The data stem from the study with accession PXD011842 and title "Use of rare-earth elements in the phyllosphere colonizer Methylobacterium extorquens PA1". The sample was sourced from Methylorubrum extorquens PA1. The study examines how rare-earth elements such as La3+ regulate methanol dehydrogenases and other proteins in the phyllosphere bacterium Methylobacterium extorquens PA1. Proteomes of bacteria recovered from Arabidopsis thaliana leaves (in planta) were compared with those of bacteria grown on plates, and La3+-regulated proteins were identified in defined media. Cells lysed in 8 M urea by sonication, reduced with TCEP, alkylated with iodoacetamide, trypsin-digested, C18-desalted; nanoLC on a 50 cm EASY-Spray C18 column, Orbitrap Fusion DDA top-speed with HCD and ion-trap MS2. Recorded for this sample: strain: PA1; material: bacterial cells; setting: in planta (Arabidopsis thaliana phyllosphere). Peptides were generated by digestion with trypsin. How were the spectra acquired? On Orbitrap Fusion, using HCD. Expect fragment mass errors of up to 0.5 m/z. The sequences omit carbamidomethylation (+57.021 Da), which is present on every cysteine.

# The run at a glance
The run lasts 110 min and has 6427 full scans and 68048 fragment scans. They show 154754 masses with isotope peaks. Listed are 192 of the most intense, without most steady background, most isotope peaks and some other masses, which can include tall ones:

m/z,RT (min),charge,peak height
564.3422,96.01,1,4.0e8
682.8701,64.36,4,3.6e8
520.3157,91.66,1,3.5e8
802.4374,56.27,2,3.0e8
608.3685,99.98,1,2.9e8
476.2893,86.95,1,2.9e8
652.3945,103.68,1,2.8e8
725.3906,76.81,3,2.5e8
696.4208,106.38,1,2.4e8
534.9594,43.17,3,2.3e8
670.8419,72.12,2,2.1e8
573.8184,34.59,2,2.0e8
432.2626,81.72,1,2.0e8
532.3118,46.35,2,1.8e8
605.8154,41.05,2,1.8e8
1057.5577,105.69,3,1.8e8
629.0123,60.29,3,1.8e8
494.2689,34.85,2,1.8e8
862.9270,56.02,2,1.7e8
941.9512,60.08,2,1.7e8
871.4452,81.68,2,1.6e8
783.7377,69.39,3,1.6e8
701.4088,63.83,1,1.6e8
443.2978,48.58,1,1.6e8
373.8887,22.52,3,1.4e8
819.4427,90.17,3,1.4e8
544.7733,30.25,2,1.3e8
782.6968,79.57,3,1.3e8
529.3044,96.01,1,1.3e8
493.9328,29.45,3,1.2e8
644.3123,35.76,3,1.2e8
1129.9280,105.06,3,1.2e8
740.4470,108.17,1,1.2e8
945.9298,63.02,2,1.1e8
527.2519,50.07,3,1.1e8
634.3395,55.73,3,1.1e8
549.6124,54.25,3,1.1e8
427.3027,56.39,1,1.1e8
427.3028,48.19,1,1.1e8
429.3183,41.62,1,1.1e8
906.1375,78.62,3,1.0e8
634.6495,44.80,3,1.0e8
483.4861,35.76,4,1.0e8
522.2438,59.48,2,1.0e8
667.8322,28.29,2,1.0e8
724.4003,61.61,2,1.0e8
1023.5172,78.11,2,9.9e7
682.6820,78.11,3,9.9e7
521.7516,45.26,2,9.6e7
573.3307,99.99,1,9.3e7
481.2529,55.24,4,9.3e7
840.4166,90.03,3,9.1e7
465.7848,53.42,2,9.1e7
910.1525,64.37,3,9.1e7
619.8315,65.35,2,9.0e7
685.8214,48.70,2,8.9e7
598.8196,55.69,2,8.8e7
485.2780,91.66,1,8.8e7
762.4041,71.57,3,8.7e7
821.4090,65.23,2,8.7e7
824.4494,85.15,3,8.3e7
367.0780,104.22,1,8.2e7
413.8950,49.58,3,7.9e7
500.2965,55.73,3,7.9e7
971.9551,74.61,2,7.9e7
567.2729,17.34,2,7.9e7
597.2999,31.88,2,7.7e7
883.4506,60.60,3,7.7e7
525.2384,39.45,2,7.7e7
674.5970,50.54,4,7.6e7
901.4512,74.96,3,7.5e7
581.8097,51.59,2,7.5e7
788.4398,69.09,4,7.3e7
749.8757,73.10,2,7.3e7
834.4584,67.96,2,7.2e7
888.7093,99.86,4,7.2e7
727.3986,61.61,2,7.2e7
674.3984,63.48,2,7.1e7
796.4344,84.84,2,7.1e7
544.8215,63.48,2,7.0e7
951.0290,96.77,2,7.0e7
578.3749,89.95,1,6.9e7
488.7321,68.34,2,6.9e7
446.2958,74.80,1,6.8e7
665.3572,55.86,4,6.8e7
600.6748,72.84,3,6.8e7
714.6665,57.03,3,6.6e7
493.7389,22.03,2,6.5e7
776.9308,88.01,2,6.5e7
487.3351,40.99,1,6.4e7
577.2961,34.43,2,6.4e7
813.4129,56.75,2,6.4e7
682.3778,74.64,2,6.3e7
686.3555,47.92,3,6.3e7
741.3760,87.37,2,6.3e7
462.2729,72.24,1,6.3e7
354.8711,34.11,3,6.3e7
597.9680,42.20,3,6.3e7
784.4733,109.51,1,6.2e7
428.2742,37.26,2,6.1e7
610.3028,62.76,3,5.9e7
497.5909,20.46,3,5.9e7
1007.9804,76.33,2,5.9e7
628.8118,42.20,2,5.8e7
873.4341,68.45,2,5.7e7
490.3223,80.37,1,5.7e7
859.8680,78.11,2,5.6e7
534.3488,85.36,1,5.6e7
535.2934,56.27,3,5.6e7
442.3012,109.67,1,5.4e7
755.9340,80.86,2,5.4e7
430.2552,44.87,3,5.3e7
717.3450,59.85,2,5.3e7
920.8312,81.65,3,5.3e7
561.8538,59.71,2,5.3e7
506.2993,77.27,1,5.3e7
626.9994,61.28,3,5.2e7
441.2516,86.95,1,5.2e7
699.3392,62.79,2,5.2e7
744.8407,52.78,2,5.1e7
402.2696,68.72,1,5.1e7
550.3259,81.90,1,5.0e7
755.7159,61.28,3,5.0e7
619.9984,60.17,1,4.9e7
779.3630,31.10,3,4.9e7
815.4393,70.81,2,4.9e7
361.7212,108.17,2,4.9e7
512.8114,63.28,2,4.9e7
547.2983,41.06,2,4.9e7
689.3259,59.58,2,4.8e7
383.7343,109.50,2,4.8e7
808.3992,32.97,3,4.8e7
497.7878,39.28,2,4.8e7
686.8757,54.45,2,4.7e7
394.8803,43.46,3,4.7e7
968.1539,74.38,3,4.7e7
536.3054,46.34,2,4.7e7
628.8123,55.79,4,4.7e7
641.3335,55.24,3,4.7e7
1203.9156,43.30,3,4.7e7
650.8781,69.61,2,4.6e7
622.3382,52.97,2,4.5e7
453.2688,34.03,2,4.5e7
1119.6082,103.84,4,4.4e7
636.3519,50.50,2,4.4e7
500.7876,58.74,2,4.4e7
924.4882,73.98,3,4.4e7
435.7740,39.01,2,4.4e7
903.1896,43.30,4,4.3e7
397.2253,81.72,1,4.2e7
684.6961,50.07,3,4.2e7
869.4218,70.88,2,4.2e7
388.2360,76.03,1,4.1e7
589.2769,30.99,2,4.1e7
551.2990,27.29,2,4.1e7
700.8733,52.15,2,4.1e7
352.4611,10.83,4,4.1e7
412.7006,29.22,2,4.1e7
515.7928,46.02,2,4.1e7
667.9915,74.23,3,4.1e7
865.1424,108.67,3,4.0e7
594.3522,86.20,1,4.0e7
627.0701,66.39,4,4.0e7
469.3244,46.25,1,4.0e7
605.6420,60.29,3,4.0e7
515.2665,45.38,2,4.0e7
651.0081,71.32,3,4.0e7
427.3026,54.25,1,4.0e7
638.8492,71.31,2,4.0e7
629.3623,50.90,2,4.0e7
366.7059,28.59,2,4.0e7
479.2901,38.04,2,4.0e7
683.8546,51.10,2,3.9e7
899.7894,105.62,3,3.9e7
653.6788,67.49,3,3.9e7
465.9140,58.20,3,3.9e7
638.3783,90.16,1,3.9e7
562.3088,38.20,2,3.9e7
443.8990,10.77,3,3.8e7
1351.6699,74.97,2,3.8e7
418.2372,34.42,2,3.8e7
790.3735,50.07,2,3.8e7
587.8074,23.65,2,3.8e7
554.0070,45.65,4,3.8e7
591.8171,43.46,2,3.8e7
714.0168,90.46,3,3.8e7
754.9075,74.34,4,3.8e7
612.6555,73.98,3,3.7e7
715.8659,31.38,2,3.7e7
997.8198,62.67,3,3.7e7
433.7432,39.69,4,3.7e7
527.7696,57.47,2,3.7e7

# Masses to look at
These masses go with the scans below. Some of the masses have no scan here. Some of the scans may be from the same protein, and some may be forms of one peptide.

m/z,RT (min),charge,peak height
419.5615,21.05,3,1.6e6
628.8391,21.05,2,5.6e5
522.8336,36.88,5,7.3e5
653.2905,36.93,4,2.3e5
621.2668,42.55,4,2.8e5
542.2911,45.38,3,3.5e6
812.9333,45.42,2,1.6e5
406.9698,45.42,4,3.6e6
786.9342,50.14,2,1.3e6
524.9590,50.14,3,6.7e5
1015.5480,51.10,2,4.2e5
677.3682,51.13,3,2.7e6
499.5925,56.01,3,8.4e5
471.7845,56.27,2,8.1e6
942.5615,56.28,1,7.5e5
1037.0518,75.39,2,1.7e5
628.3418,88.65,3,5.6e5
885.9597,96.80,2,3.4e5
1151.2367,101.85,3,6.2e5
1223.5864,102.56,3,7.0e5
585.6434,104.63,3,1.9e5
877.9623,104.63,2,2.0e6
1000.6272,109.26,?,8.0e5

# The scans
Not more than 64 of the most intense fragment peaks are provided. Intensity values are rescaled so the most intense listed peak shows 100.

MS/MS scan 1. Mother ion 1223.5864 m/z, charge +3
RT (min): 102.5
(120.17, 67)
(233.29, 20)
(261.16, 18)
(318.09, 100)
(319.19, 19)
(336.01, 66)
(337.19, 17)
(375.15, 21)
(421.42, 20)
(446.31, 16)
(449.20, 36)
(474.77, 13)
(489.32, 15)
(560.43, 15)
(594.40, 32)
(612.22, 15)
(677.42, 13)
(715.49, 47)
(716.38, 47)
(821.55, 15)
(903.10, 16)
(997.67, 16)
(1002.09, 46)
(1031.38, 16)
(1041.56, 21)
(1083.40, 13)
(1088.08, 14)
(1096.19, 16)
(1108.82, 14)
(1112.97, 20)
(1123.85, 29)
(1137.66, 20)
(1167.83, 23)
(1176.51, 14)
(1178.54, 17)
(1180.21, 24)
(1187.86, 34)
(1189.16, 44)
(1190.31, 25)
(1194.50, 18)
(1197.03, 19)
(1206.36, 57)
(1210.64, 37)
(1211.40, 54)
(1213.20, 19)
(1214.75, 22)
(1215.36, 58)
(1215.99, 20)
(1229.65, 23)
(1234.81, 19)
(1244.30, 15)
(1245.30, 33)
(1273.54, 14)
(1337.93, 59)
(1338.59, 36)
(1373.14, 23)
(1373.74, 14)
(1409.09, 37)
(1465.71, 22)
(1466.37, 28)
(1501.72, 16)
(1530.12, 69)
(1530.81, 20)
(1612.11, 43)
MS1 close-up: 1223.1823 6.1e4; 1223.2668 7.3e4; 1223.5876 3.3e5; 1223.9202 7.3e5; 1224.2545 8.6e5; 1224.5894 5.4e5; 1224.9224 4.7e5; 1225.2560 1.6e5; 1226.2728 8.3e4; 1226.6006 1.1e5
Sequence: TSFLYGANAAWIEELQAAYARDPNSVDPEWQR (0.90)
From: 2-oxoglutarate dehydrogenase E1 component (BK022_07270, A0A1S1P2J4, Methylorubrum extorquens)
Ions assigned:
mz,ion
489.32,y3 +WQR
715.49,y5 +PE
1002.09,y17++
1187.86,y20++ +EEL
1244.30,y21++ +I
1373.14,y23++ +AW
336.01,b3 +TSF
449.20,b4 +L
612.22,b5 +Y
1178.54,y20-H2O++
318.09,b3-H2O
1041.56,b19-H2O++
120.17,imm. F

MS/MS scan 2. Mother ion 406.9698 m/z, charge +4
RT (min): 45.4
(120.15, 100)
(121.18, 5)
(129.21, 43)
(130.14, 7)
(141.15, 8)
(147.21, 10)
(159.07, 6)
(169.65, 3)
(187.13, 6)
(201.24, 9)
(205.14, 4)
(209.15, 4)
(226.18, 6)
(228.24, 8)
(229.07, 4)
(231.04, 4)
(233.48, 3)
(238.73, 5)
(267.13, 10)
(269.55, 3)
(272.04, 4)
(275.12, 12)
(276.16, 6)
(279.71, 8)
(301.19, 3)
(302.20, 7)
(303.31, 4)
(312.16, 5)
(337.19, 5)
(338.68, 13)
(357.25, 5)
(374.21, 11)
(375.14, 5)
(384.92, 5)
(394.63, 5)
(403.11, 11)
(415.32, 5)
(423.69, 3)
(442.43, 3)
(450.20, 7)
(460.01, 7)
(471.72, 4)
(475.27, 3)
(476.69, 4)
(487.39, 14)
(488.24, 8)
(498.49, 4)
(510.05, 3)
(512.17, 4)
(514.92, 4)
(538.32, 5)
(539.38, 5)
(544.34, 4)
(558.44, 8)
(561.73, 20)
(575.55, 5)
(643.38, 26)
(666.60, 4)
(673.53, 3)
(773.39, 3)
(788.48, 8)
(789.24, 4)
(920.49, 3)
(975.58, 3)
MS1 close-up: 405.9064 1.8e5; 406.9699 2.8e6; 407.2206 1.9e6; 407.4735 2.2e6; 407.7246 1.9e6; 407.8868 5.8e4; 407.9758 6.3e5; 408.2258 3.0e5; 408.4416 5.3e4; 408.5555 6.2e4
Sequence: FFKDLGEDDALVKK (0.99)
From: 2-oxoglutarate dehydrogenase E1 component (BK022_07270, A0A1S1P2J4, Methylorubrum extorquens)
Ions assigned:
mz,ion
147.21,y1 +K
275.12,y2 +K
374.21,y3 +V
487.39,y4 +L
558.44,y5 +A
673.53,y6 +D
788.48,y7 +D
544.34,y10++ +LGE
538.32,b4
129.21,y1-H2O
267.13,a2
120.15,imm. F

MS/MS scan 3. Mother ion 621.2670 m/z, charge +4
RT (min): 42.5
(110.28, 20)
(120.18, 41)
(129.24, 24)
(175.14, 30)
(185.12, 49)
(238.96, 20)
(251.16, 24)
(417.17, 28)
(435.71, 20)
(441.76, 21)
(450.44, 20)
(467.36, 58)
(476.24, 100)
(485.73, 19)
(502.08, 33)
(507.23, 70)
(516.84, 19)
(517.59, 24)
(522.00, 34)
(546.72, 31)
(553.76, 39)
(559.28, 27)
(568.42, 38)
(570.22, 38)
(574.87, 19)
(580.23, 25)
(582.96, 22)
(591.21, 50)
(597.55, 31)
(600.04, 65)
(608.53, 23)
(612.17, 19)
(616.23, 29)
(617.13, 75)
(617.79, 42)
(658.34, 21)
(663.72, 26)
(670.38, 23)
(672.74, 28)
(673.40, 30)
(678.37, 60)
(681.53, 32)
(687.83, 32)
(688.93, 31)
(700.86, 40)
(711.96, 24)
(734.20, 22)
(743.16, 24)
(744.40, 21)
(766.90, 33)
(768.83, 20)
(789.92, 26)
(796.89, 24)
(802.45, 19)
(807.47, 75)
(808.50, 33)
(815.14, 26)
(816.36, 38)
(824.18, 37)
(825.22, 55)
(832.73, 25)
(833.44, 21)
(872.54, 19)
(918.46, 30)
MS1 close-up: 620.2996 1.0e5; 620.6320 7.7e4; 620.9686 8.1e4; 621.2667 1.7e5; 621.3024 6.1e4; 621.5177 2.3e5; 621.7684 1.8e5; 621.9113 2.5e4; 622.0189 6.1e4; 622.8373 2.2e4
Sequence: GDHEELHPQHYGFQESDWDR (0.99)
From: 2-oxoglutarate dehydrogenase E1 component (BK022_07270, A0A1S1P2J4, Methylorubrum extorquens)
Ions assigned:
mz,ion
175.14,y1 +R
476.24,y3 +WD
238.96,y3++
678.37,y5 +SD
807.47,y6 +E
568.42,b5
681.53,b6 +L
672.74,b11++
700.86,b12++ +G
516.84,b13+++ +F
918.46,y7-NH3
591.21,y4 or b10++
617.13,precursor-H2O++++
110.28,imm. H
120.18,imm. F
808.50,y6 13C

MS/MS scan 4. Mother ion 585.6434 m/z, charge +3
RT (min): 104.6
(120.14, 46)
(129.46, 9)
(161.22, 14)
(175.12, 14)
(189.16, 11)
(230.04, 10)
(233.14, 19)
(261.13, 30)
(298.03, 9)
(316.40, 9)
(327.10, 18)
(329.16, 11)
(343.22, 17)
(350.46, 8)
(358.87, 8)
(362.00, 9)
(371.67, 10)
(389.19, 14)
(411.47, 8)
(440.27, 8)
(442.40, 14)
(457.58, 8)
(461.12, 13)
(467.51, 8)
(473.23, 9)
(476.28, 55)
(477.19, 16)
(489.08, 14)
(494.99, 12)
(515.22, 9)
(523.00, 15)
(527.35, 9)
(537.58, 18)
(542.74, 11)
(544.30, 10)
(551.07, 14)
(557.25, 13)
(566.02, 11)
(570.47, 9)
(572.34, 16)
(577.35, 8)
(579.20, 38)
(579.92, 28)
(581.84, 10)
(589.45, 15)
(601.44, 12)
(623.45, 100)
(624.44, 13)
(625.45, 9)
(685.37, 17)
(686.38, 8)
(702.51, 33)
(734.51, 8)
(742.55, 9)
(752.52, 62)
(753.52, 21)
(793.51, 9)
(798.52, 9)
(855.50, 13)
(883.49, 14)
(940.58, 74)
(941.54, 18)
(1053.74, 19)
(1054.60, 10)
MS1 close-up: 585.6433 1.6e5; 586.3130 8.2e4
Sequence: IFLDNVLGMEFSTIR (0.99)
From: 2-oxoglutarate dehydrogenase E1 component (BK022_07270, A0A1S1P2J4, Methylorubrum extorquens)
Ions assigned:
mz,ion
175.12,y1 +R
476.28,y4 +STI
623.45,y5 +F
752.52,y6 +E
883.49,y7 +M
442.40,y7++
940.58,y8 +G
1053.74,y9 +L
527.35,y9++
702.51,b6
579.92,precursor-H2O+++
120.14,imm. F
477.19,y4 13C
624.44,y5 13C
753.52,y6 13C
941.54,y8 13C
1054.60,y9 13C

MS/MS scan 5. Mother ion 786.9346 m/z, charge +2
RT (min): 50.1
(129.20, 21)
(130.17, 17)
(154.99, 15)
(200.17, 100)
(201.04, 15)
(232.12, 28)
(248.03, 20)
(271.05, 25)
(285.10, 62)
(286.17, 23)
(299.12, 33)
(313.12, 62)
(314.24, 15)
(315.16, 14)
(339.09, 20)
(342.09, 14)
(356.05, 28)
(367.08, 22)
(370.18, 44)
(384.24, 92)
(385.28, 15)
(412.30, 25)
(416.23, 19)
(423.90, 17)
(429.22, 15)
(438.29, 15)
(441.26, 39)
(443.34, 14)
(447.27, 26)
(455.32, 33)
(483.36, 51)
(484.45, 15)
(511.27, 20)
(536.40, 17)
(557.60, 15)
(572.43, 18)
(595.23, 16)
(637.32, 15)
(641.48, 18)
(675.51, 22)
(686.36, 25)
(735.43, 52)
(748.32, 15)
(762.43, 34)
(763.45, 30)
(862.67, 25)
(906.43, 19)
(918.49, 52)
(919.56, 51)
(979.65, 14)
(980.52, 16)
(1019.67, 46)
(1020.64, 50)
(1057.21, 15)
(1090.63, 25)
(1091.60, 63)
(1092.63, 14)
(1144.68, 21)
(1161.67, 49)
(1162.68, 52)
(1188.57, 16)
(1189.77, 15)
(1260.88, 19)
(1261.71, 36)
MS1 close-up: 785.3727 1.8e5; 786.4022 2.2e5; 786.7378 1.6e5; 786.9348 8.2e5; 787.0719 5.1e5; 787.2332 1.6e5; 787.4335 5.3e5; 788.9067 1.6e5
Sequence: GAAIVAATGVSVEQATK (0.99)
From: 2-oxoglutarate dehydrogenase E1 component (BK022_07270, A0A1S1P2J4, Methylorubrum extorquens)
Ions assigned:
mz,ion
447.27,y4
675.51,y6 +VE
762.43,y7 +S
918.49,y9 +GV
1019.67,y10 +T
1090.63,y11 +A
1161.67,y12 +A
129.20,b2 +GA
200.17,b3 +A
313.12,b4 +I
412.30,b5 +V
483.36,b6 +A
429.22,y4-H2O
536.40,b7-H2O
637.32,b8-H2O
979.65,b12-H2O
455.32,a6
484.45,b6 13C

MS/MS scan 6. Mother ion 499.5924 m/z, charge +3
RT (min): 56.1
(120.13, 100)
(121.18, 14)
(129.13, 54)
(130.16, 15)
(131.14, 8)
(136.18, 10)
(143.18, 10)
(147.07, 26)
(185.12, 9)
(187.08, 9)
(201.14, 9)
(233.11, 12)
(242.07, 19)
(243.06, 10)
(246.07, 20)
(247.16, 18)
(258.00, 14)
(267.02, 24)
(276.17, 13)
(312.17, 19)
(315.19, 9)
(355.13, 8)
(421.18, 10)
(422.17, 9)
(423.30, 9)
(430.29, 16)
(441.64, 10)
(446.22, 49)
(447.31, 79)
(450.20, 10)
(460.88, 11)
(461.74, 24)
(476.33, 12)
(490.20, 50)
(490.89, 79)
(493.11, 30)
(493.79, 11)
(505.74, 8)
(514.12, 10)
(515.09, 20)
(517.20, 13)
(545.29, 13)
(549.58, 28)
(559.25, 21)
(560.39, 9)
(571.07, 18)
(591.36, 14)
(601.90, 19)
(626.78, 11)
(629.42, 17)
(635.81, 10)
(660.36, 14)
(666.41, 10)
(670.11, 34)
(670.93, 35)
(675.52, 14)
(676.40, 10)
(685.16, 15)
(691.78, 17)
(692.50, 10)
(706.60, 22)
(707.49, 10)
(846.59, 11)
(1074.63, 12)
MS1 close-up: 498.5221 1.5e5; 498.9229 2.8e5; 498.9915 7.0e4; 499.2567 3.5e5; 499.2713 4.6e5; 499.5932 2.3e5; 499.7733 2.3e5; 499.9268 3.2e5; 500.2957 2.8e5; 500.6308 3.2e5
Relative to scan 2, this peptide measures about 128.09 Da lighter. Recurring here: that scan's y1. Moved by the same mass: scan 2's y3 to 246.07 (y2 here), y5 to 430.29 (y4 here), y6 to 545.29 (y5 here), y7 to 660.36 (y6 here).
Sequence: FFKDLGEDDALVK (0.99)
From: 2-oxoglutarate dehydrogenase E1 component (BK022_07270, A0A1S1P2J4, Methylorubrum extorquens)
Ions assigned:
mz,ion
147.07,y1 +K
246.07,y2 +V
430.29,y4 +AL
545.29,y5 +D
660.36,y6 +D
1074.63,y10
601.90,y11++ +K
675.52,y12++ +F
423.30,b3 +FFK
355.13,b6++ +DLG
129.13,y1-H2O
267.02,a2
493.79,precursor-H2O+++
120.13,imm. F

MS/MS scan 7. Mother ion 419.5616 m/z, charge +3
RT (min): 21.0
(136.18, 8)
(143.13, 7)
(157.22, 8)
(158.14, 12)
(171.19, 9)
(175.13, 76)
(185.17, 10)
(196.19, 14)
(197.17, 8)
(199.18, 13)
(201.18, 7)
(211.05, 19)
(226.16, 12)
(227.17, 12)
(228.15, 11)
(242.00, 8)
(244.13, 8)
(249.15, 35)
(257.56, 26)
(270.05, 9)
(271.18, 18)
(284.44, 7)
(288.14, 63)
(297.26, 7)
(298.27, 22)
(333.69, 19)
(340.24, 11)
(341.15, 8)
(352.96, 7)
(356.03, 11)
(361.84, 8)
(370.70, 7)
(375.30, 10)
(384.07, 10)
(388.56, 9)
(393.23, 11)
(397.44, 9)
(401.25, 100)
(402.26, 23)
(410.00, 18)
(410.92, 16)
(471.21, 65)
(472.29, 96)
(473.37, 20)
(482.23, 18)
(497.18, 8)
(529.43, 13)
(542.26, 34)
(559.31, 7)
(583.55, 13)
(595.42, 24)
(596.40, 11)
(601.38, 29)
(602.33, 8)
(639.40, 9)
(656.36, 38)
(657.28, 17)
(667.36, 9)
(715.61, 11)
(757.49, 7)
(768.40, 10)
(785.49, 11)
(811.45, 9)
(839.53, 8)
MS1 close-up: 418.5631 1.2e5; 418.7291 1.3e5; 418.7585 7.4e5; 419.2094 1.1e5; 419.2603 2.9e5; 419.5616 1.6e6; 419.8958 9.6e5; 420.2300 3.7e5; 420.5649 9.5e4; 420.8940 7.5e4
Sequence: ARQDANEALLR (0.99)
From: 2-oxoglutarate dehydrogenase E1 component (BK022_07270, A0A1S1P2J4, Methylorubrum extorquens)
Ions assigned:
mz,ion
175.13,y1 +R
288.14,y2 +L
401.25,y3 +L
201.18,y3++
472.29,y4 +A
601.38,y5 +E
471.21,b4
542.26,b5 +A
656.36,b6 +N
393.23,b7++ +E
271.18,y2-NH3
402.26,y3 13C
473.37,y4 13C
602.33,y5 13C
657.28,b6 13C

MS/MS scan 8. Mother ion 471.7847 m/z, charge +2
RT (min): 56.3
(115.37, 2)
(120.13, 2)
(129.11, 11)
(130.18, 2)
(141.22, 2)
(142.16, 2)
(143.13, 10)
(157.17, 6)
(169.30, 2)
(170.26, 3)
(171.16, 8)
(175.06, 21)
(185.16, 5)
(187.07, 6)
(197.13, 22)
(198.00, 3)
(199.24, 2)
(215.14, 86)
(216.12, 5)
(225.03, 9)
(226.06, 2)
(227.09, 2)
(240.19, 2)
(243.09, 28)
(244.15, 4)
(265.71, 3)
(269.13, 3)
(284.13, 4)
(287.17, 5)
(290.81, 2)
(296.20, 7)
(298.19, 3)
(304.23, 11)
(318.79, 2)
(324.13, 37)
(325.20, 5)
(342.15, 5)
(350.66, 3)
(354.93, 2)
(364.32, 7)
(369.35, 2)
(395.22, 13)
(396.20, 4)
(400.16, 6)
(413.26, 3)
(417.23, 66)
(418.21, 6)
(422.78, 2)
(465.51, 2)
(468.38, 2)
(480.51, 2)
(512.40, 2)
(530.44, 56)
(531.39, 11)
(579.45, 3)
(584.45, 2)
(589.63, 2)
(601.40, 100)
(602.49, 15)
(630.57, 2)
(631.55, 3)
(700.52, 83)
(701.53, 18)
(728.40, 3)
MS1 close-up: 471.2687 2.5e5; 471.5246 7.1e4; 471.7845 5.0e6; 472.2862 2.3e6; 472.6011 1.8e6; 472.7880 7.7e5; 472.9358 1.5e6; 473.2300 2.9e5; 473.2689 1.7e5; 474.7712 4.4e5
Sequence: EIVAILER (0.99)
From: 2-oxoglutarate dehydrogenase E1 component (BK022_07270, A0A1S1P2J4, Methylorubrum extorquens)
Ions assigned:
mz,ion
175.06,y1 +R
304.23,y2 +E
417.23,y3 +L
530.44,y4 +I
265.71,y4++
601.40,y5 +A
700.52,y6 +V
243.09,b2 +EI
342.15,b3 +V
413.26,b4 +A
157.17,y1-H2O
287.17,y2-NH3
400.16,y3-NH3
225.03,b2-H2O
324.13,b3-H2O
395.22,b4-H2O
215.14,a2
396.20,b4-H2O 13C
418.21,y3 13C
531.39,y4 13C
602.49,y5 13C
701.53,y6 13C

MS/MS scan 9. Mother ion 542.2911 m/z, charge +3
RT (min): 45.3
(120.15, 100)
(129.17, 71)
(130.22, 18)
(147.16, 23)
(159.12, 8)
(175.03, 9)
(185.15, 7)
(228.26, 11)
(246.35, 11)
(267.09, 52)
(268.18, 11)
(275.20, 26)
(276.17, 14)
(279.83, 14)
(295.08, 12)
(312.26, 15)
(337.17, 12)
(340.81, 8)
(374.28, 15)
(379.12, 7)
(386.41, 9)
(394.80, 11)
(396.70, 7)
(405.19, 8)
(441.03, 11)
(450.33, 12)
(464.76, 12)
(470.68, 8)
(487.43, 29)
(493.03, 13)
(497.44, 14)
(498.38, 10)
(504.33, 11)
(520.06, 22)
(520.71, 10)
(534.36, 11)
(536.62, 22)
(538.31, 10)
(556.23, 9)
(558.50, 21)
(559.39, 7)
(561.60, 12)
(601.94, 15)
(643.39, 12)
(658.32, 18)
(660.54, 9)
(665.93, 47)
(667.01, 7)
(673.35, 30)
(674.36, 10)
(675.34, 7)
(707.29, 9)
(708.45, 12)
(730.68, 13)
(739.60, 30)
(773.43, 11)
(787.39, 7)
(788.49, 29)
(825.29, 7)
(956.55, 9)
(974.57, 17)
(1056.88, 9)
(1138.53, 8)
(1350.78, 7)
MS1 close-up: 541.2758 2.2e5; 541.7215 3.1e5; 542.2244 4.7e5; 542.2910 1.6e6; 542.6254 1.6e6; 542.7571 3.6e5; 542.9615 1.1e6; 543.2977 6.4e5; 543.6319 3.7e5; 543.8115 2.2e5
Same neutral mass as scan 2, at another charge and at about the same time. The peaks in common include that scan's b4, y1, y2, y3, y4, y5, y6 and y7.
Sequence: FFKDLGEDDALVKK (0.99)
From: 2-oxoglutarate dehydrogenase E1 component (BK022_07270, A0A1S1P2J4, Methylorubrum extorquens)
Ions assigned:
mz,ion
147.16,y1 +K
275.20,y2 +K
374.28,y3 +V
487.43,y4 +L
558.50,y5 +A
279.83,y5++
673.35,y6 +D
788.49,y7 +D
394.80,y7++
974.57,y9 +GE
601.94,y11++ +DL
665.93,y12++ +K
739.60,y13++ +F
295.08,b2 +FF
538.31,b4 +KD
708.45,b6 +LG
534.36,b9++ +EDD
1138.53,b10 +A
1350.78,b12 +LV
129.17,y1-H2O
450.33,y8-H2O++
956.55,y9-H2O
405.19,b3-H2O
267.09,a2
536.62,precursor-H2O+++
120.15,imm. F
559.39,y5 13C
674.36,y6 13C

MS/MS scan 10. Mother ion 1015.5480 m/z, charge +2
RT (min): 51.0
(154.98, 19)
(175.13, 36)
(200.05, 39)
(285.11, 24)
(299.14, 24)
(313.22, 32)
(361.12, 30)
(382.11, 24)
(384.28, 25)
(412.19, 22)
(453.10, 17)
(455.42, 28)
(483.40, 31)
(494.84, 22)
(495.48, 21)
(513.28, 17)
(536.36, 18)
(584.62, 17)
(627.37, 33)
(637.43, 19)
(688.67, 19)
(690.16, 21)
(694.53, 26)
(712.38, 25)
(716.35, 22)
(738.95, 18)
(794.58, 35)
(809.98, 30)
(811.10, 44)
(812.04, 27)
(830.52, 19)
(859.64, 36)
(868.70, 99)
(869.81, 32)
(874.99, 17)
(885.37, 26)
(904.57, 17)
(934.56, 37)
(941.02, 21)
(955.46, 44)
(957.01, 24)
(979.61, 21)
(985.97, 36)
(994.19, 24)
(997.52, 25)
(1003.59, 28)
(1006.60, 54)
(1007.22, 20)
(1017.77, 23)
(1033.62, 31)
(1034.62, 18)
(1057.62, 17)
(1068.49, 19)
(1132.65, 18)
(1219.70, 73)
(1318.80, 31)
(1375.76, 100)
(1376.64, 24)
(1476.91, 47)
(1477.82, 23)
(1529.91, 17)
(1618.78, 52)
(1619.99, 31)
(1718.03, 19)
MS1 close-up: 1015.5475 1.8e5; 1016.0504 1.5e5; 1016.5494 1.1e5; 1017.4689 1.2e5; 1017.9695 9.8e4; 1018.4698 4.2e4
Relative to scan 5, the neutral mass is about 457.23 Da heavier. Recurring here: that scan's b3, b4, b5 and b6. Shifted by that mass: that scan's y4 to 904.57 (y8 here), y6 to 1132.65 (y10 here), y7 to 1219.70 (y11 here), y9 to 1375.76 (y13 here), y10 to 1476.91 (y14 here).
Sequence: GAAIVAATGVSVEQATKDSVR (0.99)
From: 2-oxoglutarate dehydrogenase E1 component (BK022_07270, A0A1S1P2J4, Methylorubrum extorquens)
Ions assigned:
mz,ion
175.13,y1 +R
361.12,y3 +SV
904.57,y8
1033.62,y9 +E
1132.65,y10 +V
1219.70,y11 +S
1318.80,y12 +V
1375.76,y13 +G
688.67,y13++
1476.91,y14 +T
738.95,y14++
1618.78,y16 +AA
809.98,y16++
1718.03,y17 +V
859.64,y17++
200.05,b3 +GAA
313.22,b4 +I
412.19,b5 +V
483.40,b6 +A
712.38,b9 +ATG
997.52,b12 +VSV
1529.91,y15-H2O
536.36,b7-H2O
637.43,b8-H2O
694.53,b9-H2O
979.61,b12-H2O
285.11,a4
384.28,a5
455.42,a6
627.37,a8
1006.60,precursor-H2O++
1034.62,y9 13C
1376.64,y13 13C
1477.82,y14 13C

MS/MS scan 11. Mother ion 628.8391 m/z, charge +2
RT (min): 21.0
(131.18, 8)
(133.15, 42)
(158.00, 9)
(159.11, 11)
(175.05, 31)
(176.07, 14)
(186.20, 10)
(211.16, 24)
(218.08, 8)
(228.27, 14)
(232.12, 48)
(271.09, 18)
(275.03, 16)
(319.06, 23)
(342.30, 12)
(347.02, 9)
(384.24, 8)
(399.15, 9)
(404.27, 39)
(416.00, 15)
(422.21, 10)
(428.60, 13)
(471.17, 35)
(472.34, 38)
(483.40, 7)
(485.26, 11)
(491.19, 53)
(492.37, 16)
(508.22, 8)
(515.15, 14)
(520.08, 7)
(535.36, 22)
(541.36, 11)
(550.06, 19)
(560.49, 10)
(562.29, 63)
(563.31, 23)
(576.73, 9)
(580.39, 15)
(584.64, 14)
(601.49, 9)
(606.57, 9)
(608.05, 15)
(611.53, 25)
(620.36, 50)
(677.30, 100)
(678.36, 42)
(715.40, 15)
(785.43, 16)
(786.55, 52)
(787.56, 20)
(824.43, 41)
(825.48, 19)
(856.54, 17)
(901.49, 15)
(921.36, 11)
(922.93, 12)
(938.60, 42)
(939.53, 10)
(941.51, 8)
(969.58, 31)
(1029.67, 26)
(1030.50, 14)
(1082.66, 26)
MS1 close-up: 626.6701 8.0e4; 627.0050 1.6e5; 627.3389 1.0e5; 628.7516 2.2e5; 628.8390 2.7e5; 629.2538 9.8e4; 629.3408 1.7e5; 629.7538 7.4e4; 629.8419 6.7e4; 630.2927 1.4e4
Same neutral mass as scan 7, at another charge and at about the same time. Shared peaks include scan 7's b4, y1, y4 and y5.
Sequence: ARQDANEALLR (0.99)
From: 2-oxoglutarate dehydrogenase E1 component (BK022_07270, A0A1S1P2J4, Methylorubrum extorquens)
Ions assigned:
mz,ion
175.05,y1 +R
472.34,y4 +ALL
601.49,y5 +E
715.40,y6 +N
786.55,y7 +A
901.49,y8 +D
1029.67,y9 +Q
228.27,b2 +AR
471.17,b4 +QD
785.43,b7 +ANE
856.54,b8 +A
969.58,b9 +L
1082.66,b10 +L
211.16,b2-NH3
941.51,a9
787.56,y7 13C
1030.50,y9 13C

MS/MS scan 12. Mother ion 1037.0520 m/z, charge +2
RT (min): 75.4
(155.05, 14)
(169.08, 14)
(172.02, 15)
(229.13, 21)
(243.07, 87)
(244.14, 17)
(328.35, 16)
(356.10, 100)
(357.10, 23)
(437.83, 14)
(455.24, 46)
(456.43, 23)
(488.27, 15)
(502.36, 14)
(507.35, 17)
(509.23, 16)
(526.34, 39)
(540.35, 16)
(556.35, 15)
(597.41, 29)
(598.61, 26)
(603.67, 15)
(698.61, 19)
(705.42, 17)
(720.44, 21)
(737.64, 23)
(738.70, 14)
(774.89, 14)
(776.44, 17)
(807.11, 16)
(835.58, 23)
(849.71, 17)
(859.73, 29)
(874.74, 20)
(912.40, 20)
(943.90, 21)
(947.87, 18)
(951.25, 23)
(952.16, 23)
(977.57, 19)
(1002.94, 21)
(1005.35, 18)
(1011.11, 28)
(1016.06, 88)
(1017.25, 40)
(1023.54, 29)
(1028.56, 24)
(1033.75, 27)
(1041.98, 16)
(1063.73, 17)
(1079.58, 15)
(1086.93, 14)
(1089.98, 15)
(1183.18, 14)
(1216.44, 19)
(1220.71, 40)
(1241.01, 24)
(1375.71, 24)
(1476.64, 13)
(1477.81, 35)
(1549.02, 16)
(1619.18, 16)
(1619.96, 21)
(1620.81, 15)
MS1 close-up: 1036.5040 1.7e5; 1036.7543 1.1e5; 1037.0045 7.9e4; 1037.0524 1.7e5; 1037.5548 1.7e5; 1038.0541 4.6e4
Relative to scan 10, the neutral mass is about 43.01 Da heavier. The peaks in common include scan 10's y13, y14 and y17++. Shifted by that mass: scan 10's b3 to 243.07, b4 to 356.10, b5 to 455.24, b6 to 526.34.
Sequence: (carb)-GAAIVAATGVSVEQATKDSVR (0.90)
From: 2-oxoglutarate dehydrogenase E1 component (BK022_07270, A0A1S1P2J4, Methylorubrum extorquens)
Ions assigned:
mz,ion
705.42,y6
776.44,y7 +A
1375.71,y13
1476.64,y14 +T
859.73,y17++ +VAA
172.02,b2 +(carb)-GA
243.07,b3 +A
356.10,b4 +I
455.24,b5 +V
526.34,b6 +A
597.41,b7 +A
155.05,b2-NH3
357.10,b4 13C

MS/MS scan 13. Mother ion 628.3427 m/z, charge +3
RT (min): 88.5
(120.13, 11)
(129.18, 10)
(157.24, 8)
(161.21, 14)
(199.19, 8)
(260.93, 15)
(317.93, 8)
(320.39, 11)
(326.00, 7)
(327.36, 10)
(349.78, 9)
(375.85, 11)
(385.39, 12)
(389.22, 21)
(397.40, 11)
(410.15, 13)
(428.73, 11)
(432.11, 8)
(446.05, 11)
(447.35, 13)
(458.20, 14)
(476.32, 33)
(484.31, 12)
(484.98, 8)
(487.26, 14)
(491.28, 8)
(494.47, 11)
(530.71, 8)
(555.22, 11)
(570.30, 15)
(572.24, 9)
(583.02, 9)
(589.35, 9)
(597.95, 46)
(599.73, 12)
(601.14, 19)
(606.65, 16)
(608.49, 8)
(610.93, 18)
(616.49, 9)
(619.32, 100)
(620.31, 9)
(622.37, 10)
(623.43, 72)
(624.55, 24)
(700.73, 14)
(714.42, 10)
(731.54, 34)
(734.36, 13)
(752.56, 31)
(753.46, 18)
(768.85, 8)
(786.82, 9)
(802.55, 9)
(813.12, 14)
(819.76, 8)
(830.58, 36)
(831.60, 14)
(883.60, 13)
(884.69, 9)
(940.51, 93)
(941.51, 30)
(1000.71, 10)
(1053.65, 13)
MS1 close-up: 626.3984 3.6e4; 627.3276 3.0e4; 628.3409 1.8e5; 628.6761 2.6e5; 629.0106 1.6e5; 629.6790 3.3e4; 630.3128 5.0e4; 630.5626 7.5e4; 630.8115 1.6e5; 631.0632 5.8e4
Against scan 4, the neutral mass is about 128.10 Da heavier. The peaks in common include that scan's y4, y5, y6, y7, y8 and y9. Shifted by that mass: scan 4's b6 to 830.58 (b7 here).
Sequence: KIFLDNVLGMEFSTIR (0.99)
From: 2-oxoglutarate dehydrogenase E1 component (BK022_07270, A0A1S1P2J4, Methylorubrum extorquens)
Ions assigned:
mz,ion
476.32,y4
623.43,y5 +F
752.56,y6 +E
883.60,y7 +M
940.51,y8 +G
1053.65,y9 +L
731.54,b6
830.58,b7 +V
1000.71,b9 +LG
157.24,y1-H2O
734.36,y6-H2O
484.31,b4-H2O
714.42,b6-NH3
389.22,y3 or b3
120.13,imm. F
624.55,y5 13C
753.46,y6 13C
831.60,b7 13C
884.69,y7 13C
941.51,y8 13C

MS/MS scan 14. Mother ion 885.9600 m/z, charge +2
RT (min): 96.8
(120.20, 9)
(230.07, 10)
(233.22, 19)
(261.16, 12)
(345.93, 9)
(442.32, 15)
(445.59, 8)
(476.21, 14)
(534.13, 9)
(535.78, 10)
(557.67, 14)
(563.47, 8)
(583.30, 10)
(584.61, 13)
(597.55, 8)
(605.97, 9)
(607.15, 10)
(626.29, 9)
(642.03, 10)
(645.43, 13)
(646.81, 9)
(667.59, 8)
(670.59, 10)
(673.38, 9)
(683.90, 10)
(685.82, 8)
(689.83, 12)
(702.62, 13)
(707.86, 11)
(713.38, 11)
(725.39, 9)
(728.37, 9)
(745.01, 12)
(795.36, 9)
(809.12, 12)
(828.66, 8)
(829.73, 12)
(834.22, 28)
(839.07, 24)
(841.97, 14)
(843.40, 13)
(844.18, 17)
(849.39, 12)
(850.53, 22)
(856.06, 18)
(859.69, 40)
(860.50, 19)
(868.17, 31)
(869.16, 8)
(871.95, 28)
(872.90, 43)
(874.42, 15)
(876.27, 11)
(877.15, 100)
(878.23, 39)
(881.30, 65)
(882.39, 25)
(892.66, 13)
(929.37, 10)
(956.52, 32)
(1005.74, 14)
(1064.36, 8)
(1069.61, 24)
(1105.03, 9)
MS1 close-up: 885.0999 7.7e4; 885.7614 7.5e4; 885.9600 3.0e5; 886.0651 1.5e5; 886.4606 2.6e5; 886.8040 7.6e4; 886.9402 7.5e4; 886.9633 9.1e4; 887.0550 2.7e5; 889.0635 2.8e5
Compared with scan 4, this peptide measures about 16.00 Da heavier. The peaks in common include that scan's b6 and y4. Moved by the same mass: that scan's y8 to 956.52, y9 to 1069.61.
Sequence: IFLDNVLGM(ox)EFSTIR (0.99)
From: 2-oxoglutarate dehydrogenase E1 component (BK022_07270, A0A1S1P2J4, Methylorubrum extorquens)
Ions assigned:
mz,ion
476.21,y4
956.52,y8
1069.61,y9 +L
642.03,y11++ +NV
829.73,y14++ +FLD
261.16,b2 +IF
702.62,b6
233.22,a2
877.15,precursor-H2O++
120.20,imm. F

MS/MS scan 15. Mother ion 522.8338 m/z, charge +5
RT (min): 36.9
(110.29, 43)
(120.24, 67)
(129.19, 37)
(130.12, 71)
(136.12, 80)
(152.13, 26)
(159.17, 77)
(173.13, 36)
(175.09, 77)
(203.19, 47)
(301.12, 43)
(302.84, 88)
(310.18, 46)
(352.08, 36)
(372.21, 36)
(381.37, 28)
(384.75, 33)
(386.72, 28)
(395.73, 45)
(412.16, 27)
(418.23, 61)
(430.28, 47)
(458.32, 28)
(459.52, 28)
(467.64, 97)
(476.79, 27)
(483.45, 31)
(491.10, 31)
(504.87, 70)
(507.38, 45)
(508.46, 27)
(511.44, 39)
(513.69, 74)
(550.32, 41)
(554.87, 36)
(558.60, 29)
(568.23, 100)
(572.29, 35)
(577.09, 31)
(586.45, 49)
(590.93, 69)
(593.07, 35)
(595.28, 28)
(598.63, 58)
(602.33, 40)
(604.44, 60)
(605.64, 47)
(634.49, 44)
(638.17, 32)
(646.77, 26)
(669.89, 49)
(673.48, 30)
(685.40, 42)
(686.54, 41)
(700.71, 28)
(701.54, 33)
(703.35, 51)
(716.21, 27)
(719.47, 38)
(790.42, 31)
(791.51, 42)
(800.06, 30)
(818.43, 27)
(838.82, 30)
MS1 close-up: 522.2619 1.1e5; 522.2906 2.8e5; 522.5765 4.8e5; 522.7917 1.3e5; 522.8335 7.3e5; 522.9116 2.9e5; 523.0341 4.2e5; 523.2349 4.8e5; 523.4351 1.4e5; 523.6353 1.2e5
Relative to scan 3, the neutral mass is about 128.09 Da heavier. Shared peaks include that scan's b5 and b12++. Moved by the same mass: that scan's y3 to 604.44 (y4 here).
Sequence: GDHEELHPQHYGFQESDWDRK (0.99)
From: 2-oxoglutarate dehydrogenase E1 component (BK022_07270, A0A1S1P2J4, Methylorubrum extorquens)
Ions assigned:
mz,ion
152.13,y2++ +RK
418.23,y3 +D
604.44,y4 +W
719.47,y5 +D
634.49,y10++
716.21,y11++ +Y
173.13,b2 +GD
310.18,b3 +H
568.23,b5 +EE
818.43,b7 +LH
458.32,b8++ +P
590.93,b10++ +QH
700.71,b12++ +YG
838.82,b14++ +FQ
120.24,imm. F
136.12,imm. Y
159.17,imm. W

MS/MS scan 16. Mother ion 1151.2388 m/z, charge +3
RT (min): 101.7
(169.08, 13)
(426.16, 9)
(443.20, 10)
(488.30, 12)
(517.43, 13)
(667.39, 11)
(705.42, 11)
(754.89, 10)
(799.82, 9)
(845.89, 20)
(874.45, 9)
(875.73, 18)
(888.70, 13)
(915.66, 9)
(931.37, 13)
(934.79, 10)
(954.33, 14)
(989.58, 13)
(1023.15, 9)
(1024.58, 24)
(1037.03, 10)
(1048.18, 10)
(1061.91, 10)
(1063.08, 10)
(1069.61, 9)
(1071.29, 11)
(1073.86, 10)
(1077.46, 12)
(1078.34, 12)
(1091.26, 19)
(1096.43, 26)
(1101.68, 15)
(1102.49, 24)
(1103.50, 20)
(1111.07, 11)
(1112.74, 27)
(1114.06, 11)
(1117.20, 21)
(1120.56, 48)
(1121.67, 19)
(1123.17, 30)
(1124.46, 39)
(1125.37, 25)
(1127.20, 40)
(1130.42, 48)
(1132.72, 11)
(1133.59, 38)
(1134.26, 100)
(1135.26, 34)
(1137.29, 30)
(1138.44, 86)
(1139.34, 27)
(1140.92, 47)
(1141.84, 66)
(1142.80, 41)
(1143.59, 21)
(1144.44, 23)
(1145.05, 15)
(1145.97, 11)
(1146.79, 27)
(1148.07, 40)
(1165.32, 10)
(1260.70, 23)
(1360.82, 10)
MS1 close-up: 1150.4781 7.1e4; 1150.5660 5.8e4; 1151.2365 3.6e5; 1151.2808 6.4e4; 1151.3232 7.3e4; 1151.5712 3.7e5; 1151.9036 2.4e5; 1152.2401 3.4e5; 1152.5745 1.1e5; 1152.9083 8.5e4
Sequence: NAEGASWAKPNWPVVAN(deam)GEIVSALDGNWGALEK (0.60); alternatively NAEGASWAKPN(deam)WPVVANGEIVSALDGNWGALEK (0.15); alternatively NAEGASWAKPNWPVVANGEIVSALDGNWGALEK at M+1 (0.05); alternatively none of these (0.20)
From: 2-oxoglutarate dehydrogenase E1 component (BK022_07270, A0A1S1P2J4, Methylorubrum extorquens), if the peptide is right
Ions assigned for the leading candidate:
mz,ion
517.43,y5
874.45,y8 +GNW
989.58,y9 +D
1102.49,y10 +L
1260.70,y12 +SA
443.20,b5
705.42,b13++
754.89,b14++ +V
1096.43,b21++
169.08,b2-NH3
426.16,b5-NH3
1103.50,y10 13C

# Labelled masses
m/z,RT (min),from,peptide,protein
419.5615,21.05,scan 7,ARQDANEALLR,2-oxoglutarate dehydrogenase E1 component (A0A1S1P2J4)
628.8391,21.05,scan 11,ARQDANEALLR,2-oxoglutarate dehydrogenase E1 component (A0A1S1P2J4)
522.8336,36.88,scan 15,GDHEELHPQHYGFQESDWDRK,2-oxoglutarate dehydrogenase E1 component (A0A1S1P2J4)
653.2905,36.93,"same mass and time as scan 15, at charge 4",GDHEELHPQHYGFQESDWDRK,2-oxoglutarate dehydrogenase E1 component (A0A1S1P2J4)
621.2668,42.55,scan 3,GDHEELHPQHYGFQESDWDR,2-oxoglutarate dehydrogenase E1 component (A0A1S1P2J4)
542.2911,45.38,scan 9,FFKDLGEDDALVKK,2-oxoglutarate dehydrogenase E1 component (A0A1S1P2J4)
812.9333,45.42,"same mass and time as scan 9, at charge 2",FFKDLGEDDALVKK,2-oxoglutarate dehydrogenase E1 component (A0A1S1P2J4)
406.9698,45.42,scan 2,FFKDLGEDDALVKK,2-oxoglutarate dehydrogenase E1 component (A0A1S1P2J4)
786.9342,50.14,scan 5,GAAIVAATGVSVEQATK,2-oxoglutarate dehydrogenase E1 component (A0A1S1P2J4)
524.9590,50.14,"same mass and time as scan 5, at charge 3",GAAIVAATGVSVEQATK,2-oxoglutarate dehydrogenase E1 component (A0A1S1P2J4)
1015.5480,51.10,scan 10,GAAIVAATGVSVEQATKDSVR,2-oxoglutarate dehydrogenase E1 component (A0A1S1P2J4)
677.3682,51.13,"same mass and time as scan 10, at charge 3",GAAIVAATGVSVEQATKDSVR,2-oxoglutarate dehydrogenase E1 component (A0A1S1P2J4)
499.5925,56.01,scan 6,FFKDLGEDDALVK,2-oxoglutarate dehydrogenase E1 component (A0A1S1P2J4)
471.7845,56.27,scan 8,EIVAILER,2-oxoglutarate dehydrogenase E1 component (A0A1S1P2J4)
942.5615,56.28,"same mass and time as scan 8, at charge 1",EIVAILER,2-oxoglutarate dehydrogenase E1 component (A0A1S1P2J4)
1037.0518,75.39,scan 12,(carb)-GAAIVAATGVSVEQATKDSVR,2-oxoglutarate dehydrogenase E1 component (A0A1S1P2J4)
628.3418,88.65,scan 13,KIFLDNVLGMEFSTIR,2-oxoglutarate dehydrogenase E1 component (A0A1S1P2J4)
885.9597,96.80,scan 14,IFLDNVLGM(ox)EFSTIR,2-oxoglutarate dehydrogenase E1 component (A0A1S1P2J4)
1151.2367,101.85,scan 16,NAEGASWAKPNWPVVAN(deam)GEIVSALDGNWGALEK (uncertain),"2-oxoglutarate dehydrogenase E1 component (A0A1S1P2J4), if the peptide is right"
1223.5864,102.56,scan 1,TSFLYGANAAWIEELQAAYARDPNSVDPEWQR,2-oxoglutarate dehydrogenase E1 component (A0A1S1P2J4)
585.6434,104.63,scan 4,IFLDNVLGMEFSTIR,2-oxoglutarate dehydrogenase E1 component (A0A1S1P2J4)
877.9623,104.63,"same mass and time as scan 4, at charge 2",IFLDNVLGMEFSTIR,2-oxoglutarate dehydrogenase E1 component (A0A1S1P2J4)
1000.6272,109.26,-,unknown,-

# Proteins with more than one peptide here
- Scans 1, 2, 3, 4, 5, 6, 7, 8, 9, 10, 11, 12, 13, 14 and 15: 11 peptides of 2-oxoglutarate dehydrogenase E1 component (BK022_07270, A0A1S1P2J4, Methylorubrum extorquens). These scans cover residues 2-58, 112-132 and 159-202 of its 996 residues. Scan 16 may belong here too.